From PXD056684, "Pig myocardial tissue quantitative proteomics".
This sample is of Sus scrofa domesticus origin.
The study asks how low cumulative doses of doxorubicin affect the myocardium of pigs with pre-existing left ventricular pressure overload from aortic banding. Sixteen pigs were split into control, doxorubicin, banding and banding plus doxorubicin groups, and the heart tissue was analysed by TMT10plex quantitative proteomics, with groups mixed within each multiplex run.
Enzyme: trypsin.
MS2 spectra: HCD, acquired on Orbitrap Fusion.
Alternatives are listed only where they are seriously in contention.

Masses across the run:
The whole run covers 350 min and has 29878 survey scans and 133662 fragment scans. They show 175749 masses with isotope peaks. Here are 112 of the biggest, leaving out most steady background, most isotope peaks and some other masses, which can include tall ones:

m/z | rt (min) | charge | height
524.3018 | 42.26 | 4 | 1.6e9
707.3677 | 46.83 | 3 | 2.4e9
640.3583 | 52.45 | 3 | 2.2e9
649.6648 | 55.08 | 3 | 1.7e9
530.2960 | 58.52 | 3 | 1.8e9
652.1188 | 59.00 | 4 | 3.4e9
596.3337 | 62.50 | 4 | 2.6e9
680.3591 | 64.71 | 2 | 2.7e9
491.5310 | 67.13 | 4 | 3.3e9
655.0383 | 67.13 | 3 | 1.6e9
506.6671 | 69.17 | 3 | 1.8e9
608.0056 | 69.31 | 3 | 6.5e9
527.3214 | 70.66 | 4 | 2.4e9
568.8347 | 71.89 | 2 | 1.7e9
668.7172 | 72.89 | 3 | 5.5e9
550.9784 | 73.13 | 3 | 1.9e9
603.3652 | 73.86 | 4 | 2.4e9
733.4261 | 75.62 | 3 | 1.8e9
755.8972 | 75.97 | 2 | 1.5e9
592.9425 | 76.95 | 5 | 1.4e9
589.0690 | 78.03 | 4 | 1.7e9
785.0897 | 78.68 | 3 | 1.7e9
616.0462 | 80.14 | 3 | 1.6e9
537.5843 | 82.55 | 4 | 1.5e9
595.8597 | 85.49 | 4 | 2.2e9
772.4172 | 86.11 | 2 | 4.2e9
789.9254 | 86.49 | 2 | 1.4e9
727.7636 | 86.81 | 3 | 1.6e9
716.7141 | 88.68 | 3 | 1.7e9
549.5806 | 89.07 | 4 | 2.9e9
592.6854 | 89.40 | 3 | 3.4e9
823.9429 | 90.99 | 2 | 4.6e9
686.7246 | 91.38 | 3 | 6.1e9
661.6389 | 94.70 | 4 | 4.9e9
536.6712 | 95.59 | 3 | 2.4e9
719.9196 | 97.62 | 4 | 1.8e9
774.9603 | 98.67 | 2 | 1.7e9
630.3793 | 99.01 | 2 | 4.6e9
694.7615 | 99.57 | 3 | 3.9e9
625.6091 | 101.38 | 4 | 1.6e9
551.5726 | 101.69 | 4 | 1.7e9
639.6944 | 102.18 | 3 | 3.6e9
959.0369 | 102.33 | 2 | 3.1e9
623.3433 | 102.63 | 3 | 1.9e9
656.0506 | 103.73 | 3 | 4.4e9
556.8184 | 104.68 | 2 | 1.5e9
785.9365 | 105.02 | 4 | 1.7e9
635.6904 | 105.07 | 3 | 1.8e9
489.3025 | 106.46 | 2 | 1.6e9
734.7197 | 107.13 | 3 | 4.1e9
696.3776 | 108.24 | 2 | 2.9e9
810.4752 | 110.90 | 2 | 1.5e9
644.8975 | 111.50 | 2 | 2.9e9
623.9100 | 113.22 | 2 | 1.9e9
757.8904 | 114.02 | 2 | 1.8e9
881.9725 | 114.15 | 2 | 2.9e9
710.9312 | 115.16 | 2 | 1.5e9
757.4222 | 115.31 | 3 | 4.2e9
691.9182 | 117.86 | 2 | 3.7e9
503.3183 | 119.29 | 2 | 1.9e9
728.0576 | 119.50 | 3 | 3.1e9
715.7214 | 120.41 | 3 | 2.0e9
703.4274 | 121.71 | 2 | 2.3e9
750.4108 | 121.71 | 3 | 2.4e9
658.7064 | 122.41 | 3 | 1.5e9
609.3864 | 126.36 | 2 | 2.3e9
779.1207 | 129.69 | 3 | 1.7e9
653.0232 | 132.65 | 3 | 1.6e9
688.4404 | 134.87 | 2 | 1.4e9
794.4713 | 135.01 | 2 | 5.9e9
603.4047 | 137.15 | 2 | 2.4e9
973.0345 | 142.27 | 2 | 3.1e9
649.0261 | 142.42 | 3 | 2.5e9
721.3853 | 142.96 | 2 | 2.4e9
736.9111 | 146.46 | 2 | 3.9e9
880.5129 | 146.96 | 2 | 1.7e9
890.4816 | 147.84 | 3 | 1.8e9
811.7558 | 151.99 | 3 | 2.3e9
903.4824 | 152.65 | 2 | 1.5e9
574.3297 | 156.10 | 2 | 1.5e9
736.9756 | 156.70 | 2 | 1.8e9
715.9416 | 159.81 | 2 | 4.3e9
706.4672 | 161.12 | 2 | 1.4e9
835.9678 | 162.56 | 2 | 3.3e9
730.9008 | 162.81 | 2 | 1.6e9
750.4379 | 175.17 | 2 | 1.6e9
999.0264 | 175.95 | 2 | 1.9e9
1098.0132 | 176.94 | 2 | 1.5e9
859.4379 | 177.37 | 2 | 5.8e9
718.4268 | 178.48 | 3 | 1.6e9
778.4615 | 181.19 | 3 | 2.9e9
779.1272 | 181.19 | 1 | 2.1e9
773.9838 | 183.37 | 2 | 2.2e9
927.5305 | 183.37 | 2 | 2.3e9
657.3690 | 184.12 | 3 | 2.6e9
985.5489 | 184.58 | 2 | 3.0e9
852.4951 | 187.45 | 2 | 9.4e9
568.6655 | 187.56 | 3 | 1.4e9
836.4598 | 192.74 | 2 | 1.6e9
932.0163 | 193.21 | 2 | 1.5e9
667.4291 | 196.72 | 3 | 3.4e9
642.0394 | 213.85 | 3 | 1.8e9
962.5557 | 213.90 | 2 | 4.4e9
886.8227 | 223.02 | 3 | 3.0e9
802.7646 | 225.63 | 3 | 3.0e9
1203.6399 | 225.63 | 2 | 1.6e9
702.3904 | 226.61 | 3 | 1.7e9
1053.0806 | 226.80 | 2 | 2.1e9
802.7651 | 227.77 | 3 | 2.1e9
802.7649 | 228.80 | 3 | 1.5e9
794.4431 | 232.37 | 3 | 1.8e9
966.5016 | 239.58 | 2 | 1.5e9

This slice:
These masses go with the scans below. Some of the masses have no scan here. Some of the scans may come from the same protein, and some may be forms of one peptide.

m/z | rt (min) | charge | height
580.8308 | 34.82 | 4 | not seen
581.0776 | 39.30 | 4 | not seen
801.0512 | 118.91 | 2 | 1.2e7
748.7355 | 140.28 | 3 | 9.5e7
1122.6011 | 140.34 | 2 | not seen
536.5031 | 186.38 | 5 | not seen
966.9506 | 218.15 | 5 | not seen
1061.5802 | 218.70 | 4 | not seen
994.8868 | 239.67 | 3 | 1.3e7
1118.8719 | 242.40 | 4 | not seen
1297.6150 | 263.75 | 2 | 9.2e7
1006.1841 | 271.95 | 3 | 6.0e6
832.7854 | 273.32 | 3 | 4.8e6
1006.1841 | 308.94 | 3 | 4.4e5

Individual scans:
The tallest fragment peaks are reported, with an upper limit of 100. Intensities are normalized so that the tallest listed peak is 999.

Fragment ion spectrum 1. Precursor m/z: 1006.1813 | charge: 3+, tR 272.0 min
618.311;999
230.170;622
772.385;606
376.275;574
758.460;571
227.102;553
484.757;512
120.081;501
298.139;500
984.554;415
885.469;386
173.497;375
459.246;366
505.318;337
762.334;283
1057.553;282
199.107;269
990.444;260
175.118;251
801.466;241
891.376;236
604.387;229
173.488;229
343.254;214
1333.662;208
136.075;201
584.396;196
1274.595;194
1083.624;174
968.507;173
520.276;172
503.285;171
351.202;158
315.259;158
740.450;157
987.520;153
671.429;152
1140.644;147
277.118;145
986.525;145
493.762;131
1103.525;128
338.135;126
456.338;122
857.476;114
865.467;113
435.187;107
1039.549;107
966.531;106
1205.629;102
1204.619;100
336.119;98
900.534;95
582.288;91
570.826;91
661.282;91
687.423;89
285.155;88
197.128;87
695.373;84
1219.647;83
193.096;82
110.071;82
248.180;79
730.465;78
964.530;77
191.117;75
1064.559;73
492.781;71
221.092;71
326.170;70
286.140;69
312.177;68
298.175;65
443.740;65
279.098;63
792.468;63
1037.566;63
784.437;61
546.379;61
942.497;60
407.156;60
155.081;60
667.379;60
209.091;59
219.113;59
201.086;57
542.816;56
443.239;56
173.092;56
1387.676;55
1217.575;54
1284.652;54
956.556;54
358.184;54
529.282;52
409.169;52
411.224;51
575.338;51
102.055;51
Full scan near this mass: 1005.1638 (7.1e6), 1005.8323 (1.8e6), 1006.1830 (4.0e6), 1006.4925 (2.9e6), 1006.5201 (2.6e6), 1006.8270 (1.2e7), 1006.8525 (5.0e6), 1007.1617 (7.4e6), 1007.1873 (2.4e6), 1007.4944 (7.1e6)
Peak assignments:
* 376.28 = y1
* 505.32 = y2
* 604.39 = y3
* 865.47 = y5
* 964.53 = y6
* 343.25 = b1
* 456.34 = b2
* 584.40 = b3
* 671.43 = b4
* 758.46 = b5
* 984.55 = b7
* 1083.62 = b8
* 1140.64 = b9
* 687.42 = y4-CH4SO
* 801.47 = y5-CH4SO
* 900.53 = y6-CH4SO
* 1219.65 = y9-CH4SO
* 740.45 = b5-H2O
* 315.26 = a1
* 730.47 = a5
* 956.56 = a7
* 286.14 = int EVG
* 326.17 = int PEV
* 336.12 = int GYD
* 407.16 = int GYDA
* 435.19 = int VGYD
* 661.28 = int PEVGYD
* 102.06 = immonium E
* 120.08 = immonium F
* 136.08 = immonium Y
* 230.17 = cleaved tag
Possible sequences:
1. (+229.16)-ILQSSPEVGYDAMLGDFVNM(+15.99)VEK(+229.16) [high]
Apparently also in the isolation window: (+229.16)-IC(+57.02)DPGLTAFEPEALGNLVEGMDFHR [z=3] - y1 175.12, y2 312.18, y3 459.25, b2 503.29, b3 618.31, y6 762.33, b5 772.39, b6 885.47, y7 891.38, y8 990.44, b8 1057.55, y9 1103.53, b9 1204.62, y10 1217.58, y11 1274.60, b10 1333.66, y12 1387.68

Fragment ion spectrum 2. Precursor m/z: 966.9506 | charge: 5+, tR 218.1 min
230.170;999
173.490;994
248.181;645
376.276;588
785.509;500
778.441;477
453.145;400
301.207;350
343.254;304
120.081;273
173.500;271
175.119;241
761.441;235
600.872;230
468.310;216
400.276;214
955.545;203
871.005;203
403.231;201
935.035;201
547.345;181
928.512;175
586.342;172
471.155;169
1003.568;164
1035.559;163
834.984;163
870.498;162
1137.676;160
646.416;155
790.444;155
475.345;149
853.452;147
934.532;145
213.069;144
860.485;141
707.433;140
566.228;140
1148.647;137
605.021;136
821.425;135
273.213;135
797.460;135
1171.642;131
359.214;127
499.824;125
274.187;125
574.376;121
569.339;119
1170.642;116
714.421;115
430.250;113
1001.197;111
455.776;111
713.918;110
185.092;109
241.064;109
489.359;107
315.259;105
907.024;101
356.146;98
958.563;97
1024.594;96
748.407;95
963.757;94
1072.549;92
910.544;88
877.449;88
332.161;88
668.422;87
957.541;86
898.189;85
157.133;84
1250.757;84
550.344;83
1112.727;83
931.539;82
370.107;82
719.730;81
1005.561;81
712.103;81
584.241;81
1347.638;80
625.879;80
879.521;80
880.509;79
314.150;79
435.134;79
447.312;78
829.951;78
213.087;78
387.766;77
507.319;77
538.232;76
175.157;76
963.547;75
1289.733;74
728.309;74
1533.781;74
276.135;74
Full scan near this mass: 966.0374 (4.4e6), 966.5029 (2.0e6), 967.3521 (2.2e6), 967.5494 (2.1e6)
Peak assignments:
* 376.28 = y1
* 468.31 = y4 2+
* 1137.68 = y6
* 569.34 = y6 2+
* 1250.76 = y7
* 625.88 = y7 2+
* 712.10 = y13 3+
* 1289.73 = y18 2+
* 931.54 = y20 3+
* 499.82 = b5 2+
* 550.34 = b6 2+
* 600.87 = b7 2+
* 713.92 = b9 2+
* 778.44 = b10 2+
* 834.98 = b11 2+
* 870.50 = b12 2+
* 934.53 = b13 2+
* 880.51 = y12-NH3 2+
* 230.17 = cleaved tag
* 714.42 = b9 2+ isotope
* 871.01 = b12 2+ isotope
* 935.04 = b13 2+ isotope
Possible sequences:
1. (+229.16)-QSK(+229.16)PVTTPEEIAQVATISANGDK(+229.16)EIGNIISDAMK(+229.16)K(+229.16) as its M+1 isotope [medium]
2. (+229.16)-QSK(+229.16)PVTTPEEIAQVATISAN(+0.98)GDK(+229.16)EIGNIISDAMK(+229.16)K(+229.16) [very low]

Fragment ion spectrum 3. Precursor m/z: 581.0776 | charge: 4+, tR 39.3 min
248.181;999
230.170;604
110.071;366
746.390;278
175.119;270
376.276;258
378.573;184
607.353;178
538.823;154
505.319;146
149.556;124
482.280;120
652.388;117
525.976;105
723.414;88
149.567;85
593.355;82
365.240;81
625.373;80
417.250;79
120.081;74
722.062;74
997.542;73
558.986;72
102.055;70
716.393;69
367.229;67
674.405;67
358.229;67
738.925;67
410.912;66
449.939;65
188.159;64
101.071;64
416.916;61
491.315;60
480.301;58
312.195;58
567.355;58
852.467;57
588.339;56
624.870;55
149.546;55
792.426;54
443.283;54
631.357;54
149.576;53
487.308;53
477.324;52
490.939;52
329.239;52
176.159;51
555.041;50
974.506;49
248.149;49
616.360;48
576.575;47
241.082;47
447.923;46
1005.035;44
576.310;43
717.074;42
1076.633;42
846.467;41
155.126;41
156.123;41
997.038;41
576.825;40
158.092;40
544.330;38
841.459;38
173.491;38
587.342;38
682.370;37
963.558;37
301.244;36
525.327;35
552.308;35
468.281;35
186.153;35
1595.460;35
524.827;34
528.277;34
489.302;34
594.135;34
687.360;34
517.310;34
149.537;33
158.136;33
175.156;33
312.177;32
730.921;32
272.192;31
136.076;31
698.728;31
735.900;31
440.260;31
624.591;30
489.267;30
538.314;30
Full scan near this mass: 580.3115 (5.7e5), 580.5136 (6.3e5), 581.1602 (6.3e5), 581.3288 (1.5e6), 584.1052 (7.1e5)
Peak assignments:
* 175.12 = y1
* 567.36 = y5 2+
* 378.57 = y5 3+
* 624.87 = y6 2+
* 416.92 = y6 3+
* 674.41 = y7 2+
* 449.94 = y7 3+
* 738.93 = y8 2+
* 525.98 = y9 3+
* 997.04 = y14 2+
* 329.24 = b1
* 443.28 = b3
* 544.33 = b4
* 631.36 = b5
* 746.39 = b6
* 974.51 = b8
* 716.39 = b14 3+
* 158.09 = y1-NH3
* 616.36 = y6-NH3 2+
* 301.24 = a1
* 576.58 = prec-H2O 4+
* 576.83 = prec-NH3 4+
* 102.06 = immonium E
* 230.17 = cleaved tag
* 417.25 = y6 3+ isotope
* 625.37 = y6 2+ isotope
* 997.54 = y14 2+ isotope
Possible sequences:
1. (+229.16)-VGGTSDVEVN(+0.98)EK(+229.16)K(+229.16)DR [high]

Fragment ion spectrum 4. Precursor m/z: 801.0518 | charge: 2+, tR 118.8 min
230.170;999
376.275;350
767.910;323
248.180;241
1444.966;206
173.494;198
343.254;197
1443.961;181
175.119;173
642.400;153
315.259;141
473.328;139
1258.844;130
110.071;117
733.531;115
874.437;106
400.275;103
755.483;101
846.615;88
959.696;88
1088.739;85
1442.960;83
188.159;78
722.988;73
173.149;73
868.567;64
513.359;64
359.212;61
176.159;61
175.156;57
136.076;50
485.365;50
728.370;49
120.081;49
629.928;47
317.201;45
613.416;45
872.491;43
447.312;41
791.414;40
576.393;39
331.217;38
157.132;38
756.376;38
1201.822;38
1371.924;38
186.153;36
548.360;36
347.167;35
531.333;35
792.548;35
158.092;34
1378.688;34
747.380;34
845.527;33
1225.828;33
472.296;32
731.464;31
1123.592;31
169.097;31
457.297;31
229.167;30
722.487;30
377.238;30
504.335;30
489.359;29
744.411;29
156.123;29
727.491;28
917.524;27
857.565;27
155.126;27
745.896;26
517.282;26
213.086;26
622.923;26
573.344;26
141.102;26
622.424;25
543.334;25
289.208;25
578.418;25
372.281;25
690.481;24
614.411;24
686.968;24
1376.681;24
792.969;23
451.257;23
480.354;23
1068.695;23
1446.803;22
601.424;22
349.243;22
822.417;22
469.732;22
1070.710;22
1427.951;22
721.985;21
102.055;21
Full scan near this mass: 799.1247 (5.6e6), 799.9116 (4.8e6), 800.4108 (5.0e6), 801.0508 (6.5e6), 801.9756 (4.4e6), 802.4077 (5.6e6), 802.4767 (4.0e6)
Peak assignments:
* 376.28 = y1
* 733.53 = y2
* 846.62 = y3
* 959.70 = y4
* 480.35 = y4 2+
* 1088.74 = y5
* 1201.82 = y6
* 1258.84 = y7
* 629.93 = y7 2+
* 343.25 = b1
* 400.28 = b2
* 513.36 = b3
* 642.40 = b4
* 755.48 = b5
* 868.57 = b6
* 1225.83 = b7
* 613.42 = b7 2+
* 315.26 = a1
* 372.28 = a2
* 485.37 = a3
* 727.49 = a5
* 102.06 = immonium E
* 230.17 = cleaved tag
Possible sequences:
1. (+229.16)-IGLEIIK(+229.16)K(+229.16) [high]

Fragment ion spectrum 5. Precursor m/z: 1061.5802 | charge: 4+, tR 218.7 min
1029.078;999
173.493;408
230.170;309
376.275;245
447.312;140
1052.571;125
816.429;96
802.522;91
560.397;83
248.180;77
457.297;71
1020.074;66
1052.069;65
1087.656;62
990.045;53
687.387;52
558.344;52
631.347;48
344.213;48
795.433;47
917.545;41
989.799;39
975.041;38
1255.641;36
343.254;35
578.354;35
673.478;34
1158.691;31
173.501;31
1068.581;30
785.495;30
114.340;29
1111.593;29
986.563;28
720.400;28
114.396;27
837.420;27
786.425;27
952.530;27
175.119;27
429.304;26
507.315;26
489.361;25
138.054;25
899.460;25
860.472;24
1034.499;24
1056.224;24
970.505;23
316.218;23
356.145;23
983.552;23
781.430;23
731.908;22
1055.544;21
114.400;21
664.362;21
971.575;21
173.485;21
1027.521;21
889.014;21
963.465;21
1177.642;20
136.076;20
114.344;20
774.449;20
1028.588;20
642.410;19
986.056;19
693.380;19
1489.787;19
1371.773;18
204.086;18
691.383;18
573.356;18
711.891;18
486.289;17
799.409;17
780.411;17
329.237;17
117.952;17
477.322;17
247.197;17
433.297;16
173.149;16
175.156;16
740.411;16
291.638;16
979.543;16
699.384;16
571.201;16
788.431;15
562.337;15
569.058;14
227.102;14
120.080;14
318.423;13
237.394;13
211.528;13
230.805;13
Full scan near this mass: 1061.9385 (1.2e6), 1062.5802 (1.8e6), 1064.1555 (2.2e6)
Peak assignments:
* 376.28 = y1
* 507.32 = y2
* 578.35 = y3
* 693.38 = y4
* 780.41 = y5
* 1177.64 = y9
* 889.01 = y12 2+
* 975.04 = y14 2+
* 573.36 = b3
* 971.58 = b7
* 486.29 = b7 2+
* 720.40 = b11 2+
* 711.89 = b11-NH3 2+
* 860.47 = b14-H2O 2+
* 230.17 = cleaved tag
Possible sequences:
1. QSK(+229.16)PVTTPEEIAQVATISANGDK(+229.16)EIGNIISDAMK(+229.16) [fairly high]

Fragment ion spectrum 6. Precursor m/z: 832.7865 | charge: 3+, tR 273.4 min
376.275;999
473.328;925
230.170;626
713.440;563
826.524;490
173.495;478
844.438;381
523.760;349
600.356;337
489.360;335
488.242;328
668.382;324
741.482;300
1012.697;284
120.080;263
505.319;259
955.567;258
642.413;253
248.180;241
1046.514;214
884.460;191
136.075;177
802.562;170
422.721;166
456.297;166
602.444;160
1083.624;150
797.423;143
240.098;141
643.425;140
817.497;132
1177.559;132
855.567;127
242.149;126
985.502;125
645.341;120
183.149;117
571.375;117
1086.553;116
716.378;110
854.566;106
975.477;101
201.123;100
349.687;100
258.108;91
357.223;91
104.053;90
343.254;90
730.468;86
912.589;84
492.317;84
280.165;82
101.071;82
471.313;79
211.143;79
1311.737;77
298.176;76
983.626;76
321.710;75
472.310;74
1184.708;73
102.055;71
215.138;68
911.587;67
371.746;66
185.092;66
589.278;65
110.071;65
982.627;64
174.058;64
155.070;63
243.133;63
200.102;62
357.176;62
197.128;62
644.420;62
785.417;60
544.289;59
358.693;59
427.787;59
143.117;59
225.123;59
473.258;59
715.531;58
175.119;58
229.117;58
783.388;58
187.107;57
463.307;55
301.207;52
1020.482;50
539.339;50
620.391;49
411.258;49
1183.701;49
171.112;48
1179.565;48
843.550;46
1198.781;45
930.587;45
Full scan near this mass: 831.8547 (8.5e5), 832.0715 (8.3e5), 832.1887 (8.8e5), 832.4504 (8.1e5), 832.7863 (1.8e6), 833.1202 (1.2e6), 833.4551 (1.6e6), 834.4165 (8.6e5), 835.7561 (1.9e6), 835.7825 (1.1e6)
Peak assignments:
* 376.28 = y1
* 505.32 = y2
* 668.38 = y3
* 797.42 = y4
* 884.46 = y5
* 985.50 = y6
* 1086.55 = y7
* 343.25 = b1
* 471.31 = b2
* 600.36 = b3
* 713.44 = b4
* 826.52 = b5
* 955.57 = b6
* 1083.62 = b7
* 1311.74 = b9
* 357.18 = int QLD
* 101.07 = immonium Q
* 102.06 = immonium E
* 136.08 = immonium Y
* 230.17 = cleaved tag
Possible sequences:
1. (+229.16)-IQEIIEQLDVTTSEYEK(+229.16) [high]

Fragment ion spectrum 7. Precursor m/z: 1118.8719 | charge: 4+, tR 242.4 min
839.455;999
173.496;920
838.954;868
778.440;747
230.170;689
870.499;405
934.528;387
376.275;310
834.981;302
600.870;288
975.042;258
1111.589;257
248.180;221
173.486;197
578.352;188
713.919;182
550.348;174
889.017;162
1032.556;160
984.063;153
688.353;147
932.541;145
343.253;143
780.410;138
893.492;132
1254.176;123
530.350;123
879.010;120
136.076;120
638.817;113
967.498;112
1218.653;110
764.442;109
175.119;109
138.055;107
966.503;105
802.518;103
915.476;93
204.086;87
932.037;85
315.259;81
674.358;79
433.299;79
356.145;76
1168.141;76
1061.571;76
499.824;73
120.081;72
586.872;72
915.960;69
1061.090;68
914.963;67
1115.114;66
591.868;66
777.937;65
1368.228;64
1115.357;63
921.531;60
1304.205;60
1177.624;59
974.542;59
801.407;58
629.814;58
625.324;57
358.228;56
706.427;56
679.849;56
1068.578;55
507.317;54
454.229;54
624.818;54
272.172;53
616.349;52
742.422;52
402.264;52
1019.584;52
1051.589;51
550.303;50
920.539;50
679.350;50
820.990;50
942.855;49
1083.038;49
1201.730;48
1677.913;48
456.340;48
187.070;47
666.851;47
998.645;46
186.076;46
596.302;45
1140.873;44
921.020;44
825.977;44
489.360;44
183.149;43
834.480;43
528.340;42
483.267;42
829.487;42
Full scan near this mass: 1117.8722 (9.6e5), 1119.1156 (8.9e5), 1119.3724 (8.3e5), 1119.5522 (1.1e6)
Relative to scan 5, the neutral mass is about 229.17 Da heavier. Recurring here: that scan's y1, y2, y3, y5, y12 2+ and y14 2+. Shifted by that mass, divided by the ion's charge: scan 5's b3 to 802.52, b7 2+ to 600.87, b11 2+ to 834.98.
Peak assignments:
* 376.28 = y1
* 507.32 = y2
* 578.35 = y3
* 780.41 = y5
* 893.49 = y6
* 889.02 = y12 2+
* 975.04 = y14 2+
* 358.23 = b1
* 802.52 = b3
* 998.65 = b5
* 499.82 = b5 2+
* 550.35 = b6 2+
* 600.87 = b7 2+
* 713.92 = b9 2+
* 778.44 = b10 2+
* 834.98 = b11 2+
* 870.50 = b12 2+
* 934.53 = b13 2+
* 984.06 = b14 2+
* 1019.58 = b15 2+
* 591.87 = b7-H2O 2+
* 825.98 = b11-H2O 2+
* 1061.09 = b16-H2O 2+
* 356.15 = int PEE
* 230.17 = cleaved tag
Possible sequences:
1. (+229.16)-QSK(+229.16)PVTTPEEIAQVATISANGDK(+229.16)EIGNIISDAMK(+229.16) [high]

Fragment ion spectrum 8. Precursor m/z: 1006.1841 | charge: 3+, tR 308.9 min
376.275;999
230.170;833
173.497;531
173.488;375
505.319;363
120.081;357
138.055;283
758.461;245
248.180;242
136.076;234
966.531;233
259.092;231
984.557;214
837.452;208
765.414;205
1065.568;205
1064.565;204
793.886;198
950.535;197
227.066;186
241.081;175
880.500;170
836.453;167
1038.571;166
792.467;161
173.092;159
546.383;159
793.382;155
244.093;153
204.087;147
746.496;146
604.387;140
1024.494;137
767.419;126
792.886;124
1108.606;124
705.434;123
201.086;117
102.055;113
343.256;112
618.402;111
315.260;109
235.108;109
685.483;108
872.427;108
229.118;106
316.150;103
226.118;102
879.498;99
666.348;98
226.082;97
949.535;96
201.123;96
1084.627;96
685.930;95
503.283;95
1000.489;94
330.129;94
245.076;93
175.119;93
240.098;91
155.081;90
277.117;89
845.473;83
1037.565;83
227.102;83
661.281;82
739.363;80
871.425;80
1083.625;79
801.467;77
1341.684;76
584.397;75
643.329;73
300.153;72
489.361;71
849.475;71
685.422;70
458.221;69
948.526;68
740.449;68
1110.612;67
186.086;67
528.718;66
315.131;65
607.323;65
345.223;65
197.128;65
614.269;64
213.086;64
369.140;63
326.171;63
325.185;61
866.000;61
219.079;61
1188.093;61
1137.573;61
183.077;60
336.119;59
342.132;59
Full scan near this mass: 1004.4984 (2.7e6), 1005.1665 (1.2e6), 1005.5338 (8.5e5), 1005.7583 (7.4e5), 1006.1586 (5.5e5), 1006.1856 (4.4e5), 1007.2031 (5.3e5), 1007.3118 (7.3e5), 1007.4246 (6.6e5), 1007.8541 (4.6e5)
The same precursor as scan 1, but 37 min later. A modification may sit on another residue here, which would move the fragments between the two sites. The peaks in common include that scan's b1, b3, b5, b7, b8, y1, y2 and y3.
Peak assignments:
* 376.28 = y1
* 505.32 = y2
* 604.39 = y3
* 849.48 = y5
* 343.26 = b1
* 584.40 = b3
* 758.46 = b5
* 984.56 = b7
* 1083.63 = b8
* 740.45 = b5-H2O
* 315.26 = a1
* 326.17 = int PEV
* 336.12 = int GYD
* 661.28 = int PEVGYD
* 102.06 = immonium E
* 120.08 = immonium F
* 136.08 = immonium Y
* 230.17 = cleaved tag
* 1084.63 = b8 isotope
Possible sequences:
1. (+229.16)-ILQSSPEVGYDAM(+15.99)LGDFVNMVEK(+229.16) [fairly high]

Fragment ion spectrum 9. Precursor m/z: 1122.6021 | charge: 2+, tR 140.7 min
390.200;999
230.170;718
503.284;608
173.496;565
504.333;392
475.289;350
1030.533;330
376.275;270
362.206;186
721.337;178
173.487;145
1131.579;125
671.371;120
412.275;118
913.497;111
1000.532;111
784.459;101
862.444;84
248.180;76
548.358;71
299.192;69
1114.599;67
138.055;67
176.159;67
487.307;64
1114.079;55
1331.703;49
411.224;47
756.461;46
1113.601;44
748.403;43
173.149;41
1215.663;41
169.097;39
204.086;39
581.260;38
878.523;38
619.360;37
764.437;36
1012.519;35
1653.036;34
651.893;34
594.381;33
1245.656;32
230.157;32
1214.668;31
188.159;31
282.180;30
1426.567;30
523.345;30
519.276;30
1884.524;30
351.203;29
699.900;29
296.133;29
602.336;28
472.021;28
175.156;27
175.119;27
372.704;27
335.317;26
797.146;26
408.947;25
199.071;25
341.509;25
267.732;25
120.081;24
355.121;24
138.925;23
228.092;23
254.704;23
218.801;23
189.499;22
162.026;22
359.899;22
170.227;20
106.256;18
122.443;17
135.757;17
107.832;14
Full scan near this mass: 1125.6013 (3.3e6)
Peak assignments:
* 376.28 = y1
* 504.33 = y2
* 619.36 = y3
* 748.40 = y4
* 862.44 = y5
* 1030.53 = y7
* 1131.58 = y8
* 1331.70 = y10
* 390.20 = b1
* 503.28 = b2
* 671.37 = b4
* 784.46 = b5
* 913.50 = b6
* 1000.53 = b7
* 1214.67 = b9
* 487.31 = y2-NH3
* 602.34 = y3-NH3
* 1012.52 = y7-H2O
* 362.21 = a1
* 475.29 = a2
* 756.46 = a5
* 1114.08 = prec-NH3 2+
* 169.10 = int PA
* 282.18 = int IPA
* 411.22 = int PALE
* 230.17 = cleaved tag
* 1215.66 = b9 isotope
Possible sequences:
1. (+229.16)-C(+57.02)IPALESITPANEDQK(+229.16) [high]

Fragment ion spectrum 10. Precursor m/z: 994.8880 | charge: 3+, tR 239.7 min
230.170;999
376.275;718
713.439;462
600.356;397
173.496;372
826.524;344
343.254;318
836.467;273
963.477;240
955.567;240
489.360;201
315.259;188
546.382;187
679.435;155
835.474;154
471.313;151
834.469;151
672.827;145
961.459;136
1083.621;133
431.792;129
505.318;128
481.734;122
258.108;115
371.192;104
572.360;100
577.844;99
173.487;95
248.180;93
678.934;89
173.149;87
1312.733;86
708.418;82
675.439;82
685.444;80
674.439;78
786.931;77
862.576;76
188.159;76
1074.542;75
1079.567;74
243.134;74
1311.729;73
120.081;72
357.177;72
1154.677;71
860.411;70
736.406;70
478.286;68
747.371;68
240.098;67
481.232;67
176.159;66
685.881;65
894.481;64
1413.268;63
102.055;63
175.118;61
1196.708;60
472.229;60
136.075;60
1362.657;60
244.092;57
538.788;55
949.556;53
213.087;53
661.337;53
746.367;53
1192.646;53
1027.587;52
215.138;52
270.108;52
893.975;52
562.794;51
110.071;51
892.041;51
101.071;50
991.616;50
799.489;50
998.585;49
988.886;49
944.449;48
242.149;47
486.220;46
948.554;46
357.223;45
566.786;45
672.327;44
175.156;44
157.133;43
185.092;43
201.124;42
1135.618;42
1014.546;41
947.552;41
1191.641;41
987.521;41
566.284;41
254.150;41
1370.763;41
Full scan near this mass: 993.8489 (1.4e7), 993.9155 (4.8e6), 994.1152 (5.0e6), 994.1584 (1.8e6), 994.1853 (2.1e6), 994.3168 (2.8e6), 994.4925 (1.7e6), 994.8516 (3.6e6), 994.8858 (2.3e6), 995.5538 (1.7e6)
Against scan 6, the neutral mass is about 486.30 Da heavier. Shared peaks include scan 6's b3, b4, b5, b6, b7, b9, y1 and y2. Shifted by that mass: that scan's y3 to 1154.68 (y5 here), y5 to 1370.76 (y7 here).
Peak assignments:
* 376.28 = y1
* 505.32 = y2
* 862.58 = y3
* 431.79 = y3 2+
* 991.62 = y4
* 1154.68 = y5
* 577.84 = y5 2+
* 1370.76 = y7
* 685.88 = y7 2+
* 736.41 = y8 2+
* 786.93 = y9 2+
* 836.47 = y10 2+
* 893.98 = y11 2+
* 1014.55 = y13 2+
* 1135.62 = y15 2+
* 343.25 = b1
* 471.31 = b2
* 600.36 = b3
* 713.44 = b4
* 826.52 = b5
* 955.57 = b6
* 1083.62 = b7
* 1196.71 = b8
* 1311.73 = b9
* 315.26 = a1
* 572.36 = a3
* 685.44 = a4
* 988.89 = prec-H2O 3+
* 201.12 = int VT
* 215.14 = int EI-CO
* 240.10 = int QE-H2O
* 242.15 = int QL
* 243.13 = int EI
* 258.11 = int QE
* 357.18 = int QLD
* 371.19 = int QEI
* 486.22 = int EQLD
* 101.07 = immonium Q
* 102.06 = immonium E
* 136.08 = immonium Y
* 230.17 = cleaved tag
* 894.48 = y11 2+ isotope
* 1312.73 = b9 isotope
Possible sequences:
1. (+229.16)-IQEIIEQLDVTTSEYEK(+229.16)EK(+229.16) [high]

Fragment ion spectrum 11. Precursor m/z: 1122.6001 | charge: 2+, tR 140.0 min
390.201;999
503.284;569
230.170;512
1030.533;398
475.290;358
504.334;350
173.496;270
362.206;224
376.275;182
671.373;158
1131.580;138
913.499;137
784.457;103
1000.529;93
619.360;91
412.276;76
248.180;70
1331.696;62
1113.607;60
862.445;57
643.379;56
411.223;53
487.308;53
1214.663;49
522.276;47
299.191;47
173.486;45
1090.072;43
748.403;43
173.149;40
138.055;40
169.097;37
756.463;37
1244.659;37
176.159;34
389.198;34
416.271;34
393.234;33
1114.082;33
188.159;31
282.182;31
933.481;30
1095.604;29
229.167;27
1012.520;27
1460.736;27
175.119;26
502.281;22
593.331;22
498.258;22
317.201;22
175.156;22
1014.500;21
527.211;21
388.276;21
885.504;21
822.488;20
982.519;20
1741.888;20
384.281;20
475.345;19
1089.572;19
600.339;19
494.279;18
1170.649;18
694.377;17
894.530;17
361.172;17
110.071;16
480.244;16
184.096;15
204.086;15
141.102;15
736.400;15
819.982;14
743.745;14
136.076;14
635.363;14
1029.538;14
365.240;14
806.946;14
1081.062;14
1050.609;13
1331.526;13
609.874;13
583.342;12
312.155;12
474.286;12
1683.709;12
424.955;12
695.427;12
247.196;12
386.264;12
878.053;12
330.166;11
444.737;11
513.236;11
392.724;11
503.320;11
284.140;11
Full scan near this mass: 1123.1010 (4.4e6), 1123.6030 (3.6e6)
The same precursor as scan 9. The peaks in common include scan 9's y1, y2, y3, y4, y5, y7, y8 and y10.
Peak assignments:
* 376.28 = y1
* 504.33 = y2
* 619.36 = y3
* 748.40 = y4
* 862.45 = y5
* 933.48 = y6
* 1030.53 = y7
* 1131.58 = y8
* 1244.66 = y9
* 1331.70 = y10
* 1460.74 = y11
* 390.20 = b1
* 503.28 = b2
* 600.34 = b3
* 671.37 = b4
* 784.46 = b5
* 913.50 = b6
* 1000.53 = b7
* 1113.61 = b8
* 1214.66 = b9
* 487.31 = y2-NH3
* 1012.52 = y7-H2O
* 982.52 = b7-H2O
* 1095.60 = b8-H2O
* 362.21 = a1
* 475.29 = a2
* 643.38 = a4
* 756.46 = a5
* 885.50 = a6
* 1114.08 = prec-NH3 2+
* 141.10 = int PA-CO
* 169.10 = int PA
* 282.18 = int IPA
* 312.16 = int LES-H2O
* 330.17 = int LES
* 411.22 = int PALE
* 498.26 = int PALES
* 527.21 = int PANED
* 230.17 = cleaved tag
Possible sequences:
1. (+229.16)-C(+57.02)IPALESITPANEDQK(+229.16) [high]

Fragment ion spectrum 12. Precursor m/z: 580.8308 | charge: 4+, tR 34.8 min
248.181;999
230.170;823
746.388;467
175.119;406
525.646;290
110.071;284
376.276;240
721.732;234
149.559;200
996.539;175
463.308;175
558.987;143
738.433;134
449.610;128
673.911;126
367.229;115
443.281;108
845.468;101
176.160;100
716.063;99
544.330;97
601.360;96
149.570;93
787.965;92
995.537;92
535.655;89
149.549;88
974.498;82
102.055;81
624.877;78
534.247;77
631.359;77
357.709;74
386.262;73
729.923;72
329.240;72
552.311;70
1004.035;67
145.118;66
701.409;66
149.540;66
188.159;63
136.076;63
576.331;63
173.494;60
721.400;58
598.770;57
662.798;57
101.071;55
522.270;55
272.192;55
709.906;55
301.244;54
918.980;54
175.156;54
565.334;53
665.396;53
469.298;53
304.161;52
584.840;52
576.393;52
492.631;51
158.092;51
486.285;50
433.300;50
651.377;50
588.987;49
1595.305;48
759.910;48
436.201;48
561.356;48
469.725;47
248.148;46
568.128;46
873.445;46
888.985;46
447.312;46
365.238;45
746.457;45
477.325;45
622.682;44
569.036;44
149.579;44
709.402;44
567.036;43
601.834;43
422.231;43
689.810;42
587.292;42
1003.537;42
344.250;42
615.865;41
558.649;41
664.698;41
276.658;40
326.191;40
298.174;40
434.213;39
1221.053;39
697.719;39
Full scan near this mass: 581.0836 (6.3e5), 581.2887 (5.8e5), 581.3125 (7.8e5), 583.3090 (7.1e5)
Compared with scan 3, this peptide measures about 0.99 Da lighter. The peaks in common include that scan's b1, b3, b4, b5, b6, b8 and y1. Moved by the same mass, divided by the ion's charge: scan 3's b14 3+ to 716.06, y7 2+ to 673.91, y7 3+ to 449.61, y8 2+ to 738.43, y9 3+ to 525.65.
Peak assignments:
* 175.12 = y1
* 673.91 = y7 2+
* 449.61 = y7 3+
* 738.43 = y8 2+
* 492.63 = y8 3+
* 787.97 = y9 2+
* 525.65 = y9 3+
* 888.99 = y11 2+
* 996.54 = y14 2+
* 664.70 = y14 3+
* 329.24 = b1
* 386.26 = b2
* 443.28 = b3
* 544.33 = b4
* 631.36 = b5
* 746.39 = b6
* 845.47 = b7
* 974.50 = b8
* 716.06 = b14 3+
* 158.09 = y1-NH3
* 615.87 = y6-NH3 2+
* 665.40 = y7-NH3 2+
* 729.92 = y8-NH3 2+
* 301.24 = a1
* 576.33 = prec-H2O 4+
* 102.06 = immonium E
* 230.17 = cleaved tag
Possible sequences:
1. (+229.16)-VGGTSDVEVNEK(+229.16)K(+229.16)DR [high]

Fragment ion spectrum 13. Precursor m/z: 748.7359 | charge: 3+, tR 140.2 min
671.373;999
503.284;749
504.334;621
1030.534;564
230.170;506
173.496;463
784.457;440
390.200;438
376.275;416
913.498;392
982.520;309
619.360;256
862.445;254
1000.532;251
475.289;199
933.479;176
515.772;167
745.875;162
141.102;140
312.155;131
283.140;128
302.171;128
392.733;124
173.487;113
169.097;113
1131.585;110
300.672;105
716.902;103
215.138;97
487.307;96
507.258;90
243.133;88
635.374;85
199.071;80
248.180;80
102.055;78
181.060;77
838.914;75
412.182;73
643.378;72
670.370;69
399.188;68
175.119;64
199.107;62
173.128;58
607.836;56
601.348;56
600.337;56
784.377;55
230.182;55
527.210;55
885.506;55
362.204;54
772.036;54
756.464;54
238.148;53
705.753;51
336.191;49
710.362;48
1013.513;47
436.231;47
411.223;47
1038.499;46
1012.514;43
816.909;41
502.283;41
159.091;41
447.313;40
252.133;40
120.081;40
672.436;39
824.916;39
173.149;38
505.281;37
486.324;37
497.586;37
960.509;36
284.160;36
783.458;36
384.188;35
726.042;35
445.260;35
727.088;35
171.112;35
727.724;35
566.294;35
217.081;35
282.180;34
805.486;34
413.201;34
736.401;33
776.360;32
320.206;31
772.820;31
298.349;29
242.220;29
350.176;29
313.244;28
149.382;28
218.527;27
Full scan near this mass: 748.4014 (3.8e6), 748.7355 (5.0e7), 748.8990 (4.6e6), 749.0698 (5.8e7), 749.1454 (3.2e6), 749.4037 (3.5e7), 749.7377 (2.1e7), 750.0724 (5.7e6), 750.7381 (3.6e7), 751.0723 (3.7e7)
Same neutral mass as scan 11, at another charge and at about the same time. Shared peaks include scan 11's b7, y1, y2, y3, y5, y6, y7 and y8.
Peak assignments:
* 376.28 = y1
* 504.33 = y2
* 619.36 = y3
* 862.45 = y5
* 933.48 = y6
* 1030.53 = y7
* 515.77 = y7 2+
* 1131.59 = y8
* 566.29 = y8 2+
* 390.20 = b1
* 503.28 = b2
* 600.34 = b3
* 671.37 = b4
* 784.46 = b5
* 913.50 = b6
* 1000.53 = b7
* 486.32 = y2-H2O
* 487.31 = y2-NH3
* 601.35 = y3-H2O
* 1013.51 = y7-NH3
* 507.26 = y7-NH3 2+
* 982.52 = b7-H2O
* 362.20 = a1
* 475.29 = a2
* 643.38 = a4
* 756.46 = a5
* 885.51 = a6
* 141.10 = int PA-CO
* 169.10 = int PA
* 171.11 = int TP-CO
* 199.07 = int ES-H2O
* 199.11 = int TP
* 215.14 = int IT
* 217.08 = int ES
* 243.13 = int LE
* 282.18 = int IPA
* 283.14 = int PAN
* 284.16 = int SIT-H2O
* 302.17 = int SIT
* 384.19 = int TPAN
* 411.22 = int PALE
* 412.18 = int PANE
* 527.21 = int PANED
* 102.06 = immonium E
* 230.17 = cleaved tag
Possible sequences:
1. (+229.16)-C(+57.02)IPALESITPANEDQK(+229.16) [high]

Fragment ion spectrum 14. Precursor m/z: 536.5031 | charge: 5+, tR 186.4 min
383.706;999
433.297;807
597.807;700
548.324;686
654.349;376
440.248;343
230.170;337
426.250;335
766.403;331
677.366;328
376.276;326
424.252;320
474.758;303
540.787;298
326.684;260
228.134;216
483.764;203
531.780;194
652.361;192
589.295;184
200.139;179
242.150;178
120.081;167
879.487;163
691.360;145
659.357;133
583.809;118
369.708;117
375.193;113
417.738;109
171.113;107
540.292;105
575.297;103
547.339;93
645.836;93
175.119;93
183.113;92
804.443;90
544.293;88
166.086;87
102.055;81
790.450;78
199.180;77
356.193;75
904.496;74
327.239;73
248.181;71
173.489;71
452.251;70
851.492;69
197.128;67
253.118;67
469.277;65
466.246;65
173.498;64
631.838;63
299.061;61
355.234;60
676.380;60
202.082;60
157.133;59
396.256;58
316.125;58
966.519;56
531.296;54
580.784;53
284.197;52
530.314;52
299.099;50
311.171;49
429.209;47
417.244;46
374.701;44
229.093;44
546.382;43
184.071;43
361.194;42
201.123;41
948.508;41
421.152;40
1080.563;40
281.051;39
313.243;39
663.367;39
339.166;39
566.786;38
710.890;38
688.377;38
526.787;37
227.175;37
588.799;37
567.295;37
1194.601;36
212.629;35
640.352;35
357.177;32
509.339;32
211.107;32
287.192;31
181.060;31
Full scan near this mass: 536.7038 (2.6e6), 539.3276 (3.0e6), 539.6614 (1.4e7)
Peak assignments:
* 376.28 = y1
* 433.30 = y2
* 547.34 = y3
* 676.38 = y4
* 287.19 = b1
* 424.25 = b2
* 212.63 = b2 2+
* 652.36 = b4
* 326.68 = b4 2+
* 766.40 = b5
* 383.71 = b5 2+
* 879.49 = b6
* 440.25 = b6 2+
* 966.52 = b7
* 483.76 = b7 2+
* 1080.56 = b8
* 540.79 = b8 2+
* 1194.60 = b9
* 597.81 = b9 2+
* 654.35 = b10 2+
* 710.89 = b11 2+
* 530.31 = y3-NH3
* 659.36 = y4-NH3
* 374.70 = b5-H2O 2+
* 375.19 = b5-NH3 2+
* 948.51 = b7-H2O
* 474.76 = b7-H2O 2+
* 531.78 = b8-H2O 2+
* 588.80 = b9-H2O 2+
* 589.30 = b9-NH3 2+
* 645.84 = b10-NH3 2+
* 396.26 = a2
* 509.34 = a3
* 851.49 = a6
* 171.11 = int IG
* 183.11 = int IS-H2O
* 184.07 = int SN-H2O
* 199.18 = int LL-CO
* 200.14 = int NI-CO
* 201.12 = int IS
* 202.08 = int SN
* 227.18 = int LL
* 228.13 = int NI
* 229.09 = int NN
* 242.15 = int IGA
* 284.20 = int LIG
* 316.13 = int SNN
* 339.17 = int NIE-H2O
* 355.23 = int LIGA
* 356.19 = int GAIN
* 357.18 = int NIE
* 429.21 = int NISN
* 102.06 = immonium E
* 230.17 = cleaved tag
Possible sequences:
1. (+229.16)-GHLDNISNNLLIGAINIENGK(+229.16) as its M+1 isotope [fairly high]

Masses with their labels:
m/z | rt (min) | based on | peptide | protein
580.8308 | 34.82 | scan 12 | (+229.16)-VGGTSDVEVNEK(+229.16)K(+229.16)DR | 60 kDa heat shock protein, mitochondrial (F1SMZ7)
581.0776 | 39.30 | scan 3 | (+229.16)-VGGTSDVEVN(+0.98)EK(+229.16)K(+229.16)DR | 60 kDa heat shock protein, mitochondrial (F1SMZ7)
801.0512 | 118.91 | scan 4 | (+229.16)-IGLEIIK(+229.16)K(+229.16) | 60 kDa heat shock protein, mitochondrial (F1SMZ7)
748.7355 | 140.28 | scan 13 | (+229.16)-C(+57.02)IPALESITPANEDQK(+229.16) | 60 kDa heat shock protein, mitochondrial (F1SMZ7)
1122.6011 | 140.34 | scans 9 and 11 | (+229.16)-C(+57.02)IPALESITPANEDQK(+229.16) | 60 kDa heat shock protein, mitochondrial (F1SMZ7)
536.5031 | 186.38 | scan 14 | (+229.16)-GHLDNISNNLLIGAINIENGK(+229.16) as its M+1 isotope | a variant or close relative of ACO2
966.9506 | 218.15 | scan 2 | (+229.16)-QSK(+229.16)PVTTPEEIAQVATISANGDK(+229.16)EIGNIISDAMK(+229.16)K(+229.16) as its M+1 isotope (uncertain) | 60 kDa heat shock protein, mitochondrial (F1SMZ7)
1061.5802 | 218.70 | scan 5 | QSK(+229.16)PVTTPEEIAQVATISANGDK(+229.16)EIGNIISDAMK(+229.16) | 60 kDa heat shock protein, mitochondrial (F1SMZ7)
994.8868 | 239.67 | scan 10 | (+229.16)-IQEIIEQLDVTTSEYEK(+229.16)EK(+229.16) | 60 kDa heat shock protein, mitochondrial (F1SMZ7)
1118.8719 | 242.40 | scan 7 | (+229.16)-QSK(+229.16)PVTTPEEIAQVATISANGDK(+229.16)EIGNIISDAMK(+229.16) | 60 kDa heat shock protein, mitochondrial (F1SMZ7)
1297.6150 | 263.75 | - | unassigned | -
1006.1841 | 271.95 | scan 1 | (+229.16)-ILQSSPEVGYDAMLGDFVNM(+15.99)VEK(+229.16) | 60 kDa heat shock protein, mitochondrial (F1SMZ7)
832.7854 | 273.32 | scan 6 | (+229.16)-IQEIIEQLDVTTSEYEK(+229.16) | 60 kDa heat shock protein, mitochondrial (F1SMZ7)
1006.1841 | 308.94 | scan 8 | (+229.16)-ILQSSPEVGYDAM(+15.99)LGDFVNMVEK(+229.16) | 60 kDa heat shock protein, mitochondrial (F1SMZ7)

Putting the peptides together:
- Scans 1, 2, 3, 4, 5, 6, 7, 8, 9, 10, 11, 12 and 13: 8 peptides of 60 kDa heat shock protein, mitochondrial (F1SMZ7). These scans cover residues 158-192, 371-389, 406-420, 447-470 and 494-516 of its 573 residues.